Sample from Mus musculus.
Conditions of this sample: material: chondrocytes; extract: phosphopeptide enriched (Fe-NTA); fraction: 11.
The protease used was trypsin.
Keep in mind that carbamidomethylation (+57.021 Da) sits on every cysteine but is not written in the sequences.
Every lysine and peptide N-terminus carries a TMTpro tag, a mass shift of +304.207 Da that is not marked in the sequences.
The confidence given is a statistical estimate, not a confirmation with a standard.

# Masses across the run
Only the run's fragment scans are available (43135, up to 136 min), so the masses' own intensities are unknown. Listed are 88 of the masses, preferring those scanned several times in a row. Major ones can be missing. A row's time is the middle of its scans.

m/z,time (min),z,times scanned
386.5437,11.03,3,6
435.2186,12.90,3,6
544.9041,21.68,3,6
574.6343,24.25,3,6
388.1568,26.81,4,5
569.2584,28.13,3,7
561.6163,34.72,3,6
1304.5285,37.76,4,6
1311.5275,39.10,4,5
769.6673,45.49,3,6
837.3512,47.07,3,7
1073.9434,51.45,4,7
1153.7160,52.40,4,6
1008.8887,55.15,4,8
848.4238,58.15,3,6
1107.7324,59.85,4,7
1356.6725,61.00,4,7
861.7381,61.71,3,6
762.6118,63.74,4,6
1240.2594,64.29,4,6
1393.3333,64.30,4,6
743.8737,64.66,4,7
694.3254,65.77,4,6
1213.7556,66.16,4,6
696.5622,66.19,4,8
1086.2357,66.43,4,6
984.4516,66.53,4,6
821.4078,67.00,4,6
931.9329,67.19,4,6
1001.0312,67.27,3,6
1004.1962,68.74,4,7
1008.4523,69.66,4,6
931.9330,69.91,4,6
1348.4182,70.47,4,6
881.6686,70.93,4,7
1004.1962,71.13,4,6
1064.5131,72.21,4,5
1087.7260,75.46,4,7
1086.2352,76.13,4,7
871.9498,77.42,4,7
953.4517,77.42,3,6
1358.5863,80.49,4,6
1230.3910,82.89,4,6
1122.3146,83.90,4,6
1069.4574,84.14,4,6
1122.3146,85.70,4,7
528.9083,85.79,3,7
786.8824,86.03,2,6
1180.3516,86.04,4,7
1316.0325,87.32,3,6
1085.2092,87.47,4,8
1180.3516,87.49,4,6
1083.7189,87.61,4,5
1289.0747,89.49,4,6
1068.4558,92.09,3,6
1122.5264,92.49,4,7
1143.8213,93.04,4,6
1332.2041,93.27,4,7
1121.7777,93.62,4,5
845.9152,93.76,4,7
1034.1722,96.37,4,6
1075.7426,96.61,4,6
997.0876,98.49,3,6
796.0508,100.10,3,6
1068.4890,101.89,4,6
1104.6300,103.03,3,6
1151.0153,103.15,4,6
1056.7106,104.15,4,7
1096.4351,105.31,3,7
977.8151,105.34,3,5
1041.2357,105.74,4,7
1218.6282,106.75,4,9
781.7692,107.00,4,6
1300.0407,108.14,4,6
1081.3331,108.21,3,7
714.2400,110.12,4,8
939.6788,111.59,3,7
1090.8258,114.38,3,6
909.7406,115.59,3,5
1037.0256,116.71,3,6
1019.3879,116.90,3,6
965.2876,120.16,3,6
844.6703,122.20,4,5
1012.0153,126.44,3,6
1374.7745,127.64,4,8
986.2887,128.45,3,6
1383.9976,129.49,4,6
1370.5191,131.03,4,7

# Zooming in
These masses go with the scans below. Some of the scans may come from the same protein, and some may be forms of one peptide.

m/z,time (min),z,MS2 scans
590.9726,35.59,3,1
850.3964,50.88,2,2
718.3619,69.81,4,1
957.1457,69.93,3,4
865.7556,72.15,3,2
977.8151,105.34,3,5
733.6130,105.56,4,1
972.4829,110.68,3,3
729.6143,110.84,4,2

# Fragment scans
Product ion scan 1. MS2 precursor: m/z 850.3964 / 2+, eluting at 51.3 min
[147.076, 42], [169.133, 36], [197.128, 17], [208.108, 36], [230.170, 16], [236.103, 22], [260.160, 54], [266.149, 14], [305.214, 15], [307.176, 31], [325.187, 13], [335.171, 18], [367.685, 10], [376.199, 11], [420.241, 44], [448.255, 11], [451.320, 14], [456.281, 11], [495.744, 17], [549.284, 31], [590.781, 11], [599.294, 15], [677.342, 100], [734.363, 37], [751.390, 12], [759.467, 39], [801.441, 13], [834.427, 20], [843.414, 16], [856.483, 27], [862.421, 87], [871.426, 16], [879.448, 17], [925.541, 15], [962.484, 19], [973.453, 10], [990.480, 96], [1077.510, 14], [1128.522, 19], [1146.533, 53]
Fragment annotation:
ion	m/z
y1 +Q	147.076
y2 +L	260.160
y4 +PV	456.281
b1 +D	420.241
b2 +E	549.284
b3 +Q	677.342
b4 +G	734.363
b5 +Q	862.421
b6 +Q	990.480
b7 +S	1077.510
b6-NH3	973.453
b8-H3PO4	1146.533
a5	834.427
a6	962.484
int(PV-CO)	169.133
int(PV)	197.128
intact tag	305.214
Best hit: DEQGQQSS[+79.9663]PVLQ
Certainty: almost certain

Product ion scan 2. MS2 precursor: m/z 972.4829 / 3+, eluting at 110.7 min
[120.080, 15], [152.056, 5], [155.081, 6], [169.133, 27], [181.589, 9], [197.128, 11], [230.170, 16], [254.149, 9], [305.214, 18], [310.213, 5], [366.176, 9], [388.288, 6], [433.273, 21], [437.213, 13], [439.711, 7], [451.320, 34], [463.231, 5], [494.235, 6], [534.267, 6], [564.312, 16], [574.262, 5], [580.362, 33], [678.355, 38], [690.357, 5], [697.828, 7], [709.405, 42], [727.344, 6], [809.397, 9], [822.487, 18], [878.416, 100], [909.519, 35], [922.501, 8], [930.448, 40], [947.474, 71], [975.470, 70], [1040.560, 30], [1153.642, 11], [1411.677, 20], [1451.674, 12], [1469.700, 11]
Fragment annotation:
ion	m/z
y1 +K	451.320
y2 +E	580.362
y3 +E	709.405
y4 +L	822.487
y5 +S	909.519
y6 +M	1040.560
y7 +I	1153.642
b1 +Q	433.273
b2 +M	564.312
b3 +N	678.355
b4 +M	809.397
b5-H3PO4	878.416
b6-H3PO4	975.470
b11-H3PO4	1411.677
int(PG)	155.081
int(PV-CO)	169.133
int(PV)	197.128
int(GPV)	254.149
int(PVI)	310.213
int(PPGN)	366.176
int(PPGNA)	437.213
int(PPPGN)	463.231
int(PPGNAG)	494.235
int(PPPGNA)	534.267
intact tag	305.214
Best hit: QMNMS[+79.9663]PPPGNAGPVIMSLEEK
Certainty: almost certain

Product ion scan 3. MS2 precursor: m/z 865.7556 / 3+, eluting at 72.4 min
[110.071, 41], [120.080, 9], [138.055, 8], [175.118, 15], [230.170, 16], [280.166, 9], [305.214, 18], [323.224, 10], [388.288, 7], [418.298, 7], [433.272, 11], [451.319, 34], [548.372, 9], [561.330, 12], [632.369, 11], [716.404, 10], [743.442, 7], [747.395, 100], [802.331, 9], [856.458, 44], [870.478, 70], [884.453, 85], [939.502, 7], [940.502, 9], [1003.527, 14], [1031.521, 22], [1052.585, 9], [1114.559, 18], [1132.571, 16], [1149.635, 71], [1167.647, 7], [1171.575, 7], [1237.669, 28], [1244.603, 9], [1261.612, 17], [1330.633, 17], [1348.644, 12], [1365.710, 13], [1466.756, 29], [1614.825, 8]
Fragment annotation:
ion	m/z
y1 +R	175.118
y6	716.404
y8 +PG	870.478
b2 +GA	433.272
b3 +Q	561.330
b4 +A	632.369
b5 +D	747.395
b6 +H	884.453
b7 +F	1031.521
b8 +T	1132.571
b9 +E	1261.612
b10 +S	1348.644
y9-H3PO4	939.502
y10-H3PO4	1052.585
y11-H3PO4	1149.635
y13-H3PO4	1365.710
y14-H3PO4	1466.756
b8-H2O	1114.559
b10-H2O	1330.633
a6	856.458
a7	1003.527
immonium H	110.071
immonium F	120.080
intact tag	305.214
Best hit: GAQADHFTESPLS[+79.9663]PGSQVQVR
Certainty: almost certain

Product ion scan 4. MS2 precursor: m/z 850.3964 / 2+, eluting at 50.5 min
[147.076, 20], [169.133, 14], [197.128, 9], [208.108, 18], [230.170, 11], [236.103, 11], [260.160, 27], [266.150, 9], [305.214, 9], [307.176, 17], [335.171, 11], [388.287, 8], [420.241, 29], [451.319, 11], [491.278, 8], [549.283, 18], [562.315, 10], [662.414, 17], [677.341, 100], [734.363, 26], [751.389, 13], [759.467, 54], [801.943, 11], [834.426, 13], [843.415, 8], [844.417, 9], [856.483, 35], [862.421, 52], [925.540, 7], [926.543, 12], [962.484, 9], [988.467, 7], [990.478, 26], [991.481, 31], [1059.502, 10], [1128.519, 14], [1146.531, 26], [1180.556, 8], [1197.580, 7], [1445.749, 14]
Same precursor as scan 1. Recurring here: that scan's b1, b2, b3, b4, b5, b6, y1 and y2.
Fragment annotation:
ion	m/z
y1 +Q	147.076
y2 +L	260.160
b1 +D	420.241
b2 +E	549.283
b3 +Q	677.341
b4 +G	734.363
b5 +Q	862.421
b6 +Q	990.478
b5-H2O	844.417
b7-H2O	1059.502
b8-H3PO4	1146.531
a5	834.426
a6	962.484
int(PV-CO)	169.133
int(PV)	197.128
intact tag	305.214
b6 isotope	991.481
Best hit: DEQGQQSS[+79.9663]PVLQ
Certainty: more likely than not
Close rivals: DEQGQQS[+79.9663]SPVLQ (less likely)
Positional isomers that this scan does not fully resolve.

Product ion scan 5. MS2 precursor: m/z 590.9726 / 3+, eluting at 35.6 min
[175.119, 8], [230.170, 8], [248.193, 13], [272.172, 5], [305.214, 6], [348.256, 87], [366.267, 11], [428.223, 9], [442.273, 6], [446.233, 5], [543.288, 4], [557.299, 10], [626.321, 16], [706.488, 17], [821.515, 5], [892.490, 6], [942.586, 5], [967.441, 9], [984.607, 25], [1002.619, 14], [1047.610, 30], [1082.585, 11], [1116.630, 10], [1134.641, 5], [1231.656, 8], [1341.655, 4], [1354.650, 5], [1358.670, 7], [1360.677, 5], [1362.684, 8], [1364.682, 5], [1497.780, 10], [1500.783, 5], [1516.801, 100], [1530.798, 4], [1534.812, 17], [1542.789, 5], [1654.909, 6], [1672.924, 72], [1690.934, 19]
Fragment annotation:
ion	m/z
y1 +R	175.119
y3 +VK	706.488
y4 +D	821.515
y6 +PE	1047.610
b1 +H	442.273
b2 +D	557.299
y7-H3PO4	1116.630
y8-H3PO4	1231.656
b3-H3PO4	626.321
b6-H3PO4	967.441
intact tag	305.214
Best hit: HDS[+79.9663]PEDVKR
Certainty: almost certain

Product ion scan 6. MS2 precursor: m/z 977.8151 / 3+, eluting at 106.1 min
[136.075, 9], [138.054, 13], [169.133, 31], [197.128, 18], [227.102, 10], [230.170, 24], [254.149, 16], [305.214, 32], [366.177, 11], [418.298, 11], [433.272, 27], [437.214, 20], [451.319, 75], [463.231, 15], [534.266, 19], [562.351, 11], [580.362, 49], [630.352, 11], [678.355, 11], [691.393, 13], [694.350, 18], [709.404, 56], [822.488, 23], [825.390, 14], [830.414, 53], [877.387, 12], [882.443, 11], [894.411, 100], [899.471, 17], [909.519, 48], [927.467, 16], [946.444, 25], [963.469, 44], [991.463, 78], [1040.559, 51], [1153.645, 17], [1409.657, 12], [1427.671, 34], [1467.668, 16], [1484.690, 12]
Against scan 2, the neutral mass is about 16.00 Da heavier. Recurring here: scan 2's b1, y1, y2, y3, y4, y5, y6 and y7. Shifted by that mass: that scan's b3 to 694.350, b4 to 825.390.
Fragment annotation:
ion	m/z
y1 +K	451.319
y2 +E	580.362
y3 +E	709.404
y4 +L	822.488
y5 +S	909.519
y6 +M	1040.559
y7 +I	1153.645
b1 +Q	433.272
b3 +M[+15.9949]N	694.350
b4 +M	825.390
y2-H2O	562.351
y3-H2O	691.393
b3-CH4SO	630.352
b5-H3PO4	894.411
b6-H3PO4	991.463
b11-H3PO4	1427.671
b12-H3PO4	1484.690
int(PV-CO)	169.133
int(PV)	197.128
int(GPV)	254.149
int(PPGN)	366.177
int(PPGNA)	437.214
int(PPPGN)	463.231
int(PPPGNA)	534.266
intact tag	305.214
Best hit: QM[+15.9949]NMS[+79.9663]PPPGNAGPVIMSLEEK
Certainty: more likely than not
Close rivals: QMNM[+15.9949]S[+79.9663]PPPGNAGPVIMSLEEK (less likely)
Positional isomers that this scan does not fully resolve.

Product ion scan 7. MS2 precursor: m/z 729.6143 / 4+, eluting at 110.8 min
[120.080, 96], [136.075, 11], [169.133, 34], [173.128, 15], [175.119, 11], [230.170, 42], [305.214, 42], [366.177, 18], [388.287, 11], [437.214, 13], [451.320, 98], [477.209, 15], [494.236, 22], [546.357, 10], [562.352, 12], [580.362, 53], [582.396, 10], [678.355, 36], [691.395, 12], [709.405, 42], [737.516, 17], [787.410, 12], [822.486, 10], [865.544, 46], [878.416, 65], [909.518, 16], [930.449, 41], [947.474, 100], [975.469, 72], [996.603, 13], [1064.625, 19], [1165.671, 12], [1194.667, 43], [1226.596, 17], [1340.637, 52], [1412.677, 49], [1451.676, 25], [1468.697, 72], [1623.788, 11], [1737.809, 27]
Same neutral mass as scan 2, at another charge and at about the same time. The peaks in common include scan 2's b3, y1, y2, y3, y4 and y5.
Fragment annotation:
ion	m/z
y1 +K	451.320
y2 +E	580.362
y3 +E	709.405
y4 +L	822.486
y5 +S	909.518
b3 +QMN	678.355
y2-H2O	562.352
y3-H2O	691.395
b5-H3PO4	878.416
b6-H3PO4	975.469
b9-H3PO4	1226.596
b10-H3PO4	1340.637
b12-H3PO4	1468.697
int(PPGN)	366.177
int(PPGNA)	437.214
int(PPGNAG)	494.236
intact tag	305.214
Best hit: QMNMS[+79.9663]PPPGNAGPVIMSLEEK
Certainty: almost certain

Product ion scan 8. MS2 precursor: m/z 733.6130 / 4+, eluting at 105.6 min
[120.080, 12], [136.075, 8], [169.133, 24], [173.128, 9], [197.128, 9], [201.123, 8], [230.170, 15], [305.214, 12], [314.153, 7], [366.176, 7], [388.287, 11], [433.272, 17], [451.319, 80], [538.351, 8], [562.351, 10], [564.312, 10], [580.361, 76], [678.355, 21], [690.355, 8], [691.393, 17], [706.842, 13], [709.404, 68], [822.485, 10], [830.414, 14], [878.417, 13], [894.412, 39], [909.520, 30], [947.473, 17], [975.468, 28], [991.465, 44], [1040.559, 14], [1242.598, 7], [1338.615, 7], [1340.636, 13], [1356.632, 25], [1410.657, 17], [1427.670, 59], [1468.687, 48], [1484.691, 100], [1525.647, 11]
Relative to scan 7, the neutral mass is about 15.99 Da heavier. The peaks in common include that scan's b3, y1, y2, y3, y4 and y5.
Fragment annotation:
ion	m/z
y1 +K	451.319
y2 +E	580.361
y3 +E	709.404
y4 +L	822.485
y5 +S	909.520
y6 +M	1040.559
b1 +Q	433.272
b2 +M	564.312
b3 +N	678.355
b11	1525.647
y2-H2O	562.351
y3-H2O	691.393
b5-H3PO4	894.412
b6-H3PO4	991.465
b9-H3PO4	1242.598
b10-H3PO4	1356.632
b11-H3PO4	1427.670
b12-H3PO4	1484.691
int(PV-CO)	169.133
int(SL-CO)	173.128
int(PV)	197.128
int(SL)	201.123
int(PPGN)	366.176
intact tag	305.214
Best hit: QMNM[+15.9949]S[+79.9663]PPPGNAGPVIMSLEEK
Certainty: almost certain

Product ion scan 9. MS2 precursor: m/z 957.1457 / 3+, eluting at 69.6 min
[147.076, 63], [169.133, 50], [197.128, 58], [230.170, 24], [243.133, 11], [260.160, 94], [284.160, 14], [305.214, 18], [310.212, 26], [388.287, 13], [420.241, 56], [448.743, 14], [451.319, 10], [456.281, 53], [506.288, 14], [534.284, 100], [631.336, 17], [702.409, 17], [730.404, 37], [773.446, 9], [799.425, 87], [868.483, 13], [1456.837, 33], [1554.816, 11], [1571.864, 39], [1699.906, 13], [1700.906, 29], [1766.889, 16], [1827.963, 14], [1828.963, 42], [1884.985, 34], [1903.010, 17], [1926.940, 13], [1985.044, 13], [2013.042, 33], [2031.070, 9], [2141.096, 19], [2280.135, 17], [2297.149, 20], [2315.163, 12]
Against scan 1, the neutral mass is about 1169.64 Da heavier. Shared peaks include scan 1's b1, y1, y2 and y4.
Fragment annotation:
ion	m/z
y1 +Q	147.076
y2 +L	260.160
y4 +PV	456.281
b1 +D	420.241
b2 +N	534.284
b3 +P	631.336
b4 +V	730.404
b8	1554.816
b11 +DEQ	1926.940
y2-NH3	243.133
y17-H3PO4	2141.096
b5-H3PO4	799.425
b8-H3PO4	1456.837
b9-H3PO4	1571.864
b10-H3PO4	1700.906
b11-H3PO4	1828.963
a2	506.288
a4	702.409
int(PV-CO)	169.133
int(PV)	197.128
int(SPV)	284.160
int(PVL)	310.212
int(PQKD)	773.446
intact tag	305.214
Best hit: DNPVS[+79.9663]PQKDEQGQQSSPVLQ
Certainty: almost certain

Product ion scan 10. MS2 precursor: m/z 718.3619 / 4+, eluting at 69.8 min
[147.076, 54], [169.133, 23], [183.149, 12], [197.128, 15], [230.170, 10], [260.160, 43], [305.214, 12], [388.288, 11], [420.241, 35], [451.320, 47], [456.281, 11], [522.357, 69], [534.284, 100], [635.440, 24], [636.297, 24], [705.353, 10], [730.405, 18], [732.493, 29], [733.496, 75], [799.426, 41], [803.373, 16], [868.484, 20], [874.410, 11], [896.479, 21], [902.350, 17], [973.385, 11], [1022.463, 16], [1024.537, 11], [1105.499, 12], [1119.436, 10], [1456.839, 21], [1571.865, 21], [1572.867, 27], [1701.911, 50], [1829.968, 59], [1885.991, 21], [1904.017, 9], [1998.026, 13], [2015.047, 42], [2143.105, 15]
Fragment annotation:
ion	m/z
y1 +Q	147.076
y2 +L	260.160
y4 +PV	456.281
b1 +D	420.241
b2 +N	534.284
b4 +PV	730.405
b5-H3PO4	799.426
b6-H3PO4	896.479
b7-H3PO4	1024.537
b8-H3PO4	1456.839
b9-H3PO4	1571.865
b12-H3PO4	1885.991
intact tag	305.214
b9-H3PO4 isotope	1572.867
Best hit: DNPVS[+79.9663]PQKDEQGQQSSPVLQ as its M+1 isotope
Certainty: almost certain

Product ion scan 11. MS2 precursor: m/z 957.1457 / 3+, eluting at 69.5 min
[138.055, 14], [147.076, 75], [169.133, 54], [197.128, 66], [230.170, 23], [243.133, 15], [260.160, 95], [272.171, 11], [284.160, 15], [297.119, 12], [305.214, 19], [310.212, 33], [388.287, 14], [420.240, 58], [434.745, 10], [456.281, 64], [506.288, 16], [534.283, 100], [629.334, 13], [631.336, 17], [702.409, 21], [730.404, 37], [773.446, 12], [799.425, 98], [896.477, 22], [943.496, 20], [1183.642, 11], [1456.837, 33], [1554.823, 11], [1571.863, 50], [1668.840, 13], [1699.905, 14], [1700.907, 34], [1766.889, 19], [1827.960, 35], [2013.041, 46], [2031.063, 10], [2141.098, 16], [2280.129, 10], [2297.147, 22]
The same precursor as scan 9 and at about the same time. Shared peaks include that scan's b1, b2, b3, b4, b8, y1, y2 and y4.
Fragment annotation:
ion	m/z
y1 +Q	147.076
y2 +L	260.160
y4 +PV	456.281
b1 +D	420.240
b2 +N	534.283
b3 +P	631.336
b4 +V	730.404
b8	1554.823
y2-NH3	243.133
y17-H3PO4	2141.098
b5-H3PO4	799.425
b6-H3PO4	896.477
b8-H3PO4	1456.837
b9-H3PO4	1571.863
b10-H3PO4	1700.907
a2	506.288
a4	702.409
int(PV-CO)	169.133
int(PV)	197.128
int(SPV)	284.160
int(PVL)	310.212
int(PQKD)	773.446
intact tag	305.214
Best hit: DNPVS[+79.9663]PQKDEQGQQSSPVLQ
Certainty: almost certain

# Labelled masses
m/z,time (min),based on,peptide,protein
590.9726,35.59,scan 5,HDS[+79.9663]PEDVKR,Stip1
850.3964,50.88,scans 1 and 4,DEQGQQSS[+79.9663]PVLQ,Trmt10a
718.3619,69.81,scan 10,DNPVS[+79.9663]PQKDEQGQQSSPVLQ as its M+1 isotope,Trmt10a
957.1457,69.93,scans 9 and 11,DNPVS[+79.9663]PQKDEQGQQSSPVLQ,Trmt10a
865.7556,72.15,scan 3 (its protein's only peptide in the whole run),GAQADHFTESPLS[+79.9663]PGSQVQVR,Aarsd1 (rests on one peptide)
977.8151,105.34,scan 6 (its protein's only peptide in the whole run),QM[+15.9949]NMS[+79.9663]PPPGNAGPVIMSLEEK (site uncertain),Pabpn1 (rests on one peptide)
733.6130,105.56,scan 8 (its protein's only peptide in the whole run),QMNM[+15.9949]S[+79.9663]PPPGNAGPVIMSLEEK,Pabpn1 (rests on one peptide)
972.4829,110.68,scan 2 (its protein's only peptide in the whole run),QMNMS[+79.9663]PPPGNAGPVIMSLEEK,Pabpn1 (rests on one peptide)
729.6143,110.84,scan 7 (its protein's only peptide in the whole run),QMNMS[+79.9663]PPPGNAGPVIMSLEEK,Pabpn1 (rests on one peptide)

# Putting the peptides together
- Scans 1, 4, 9, 10 and 11: 2 peptides of tRNA methyltransferase 10 homolog A (Trmt10a, A0A0R4J205). These scans cover residues 309-328 of its 328 residues.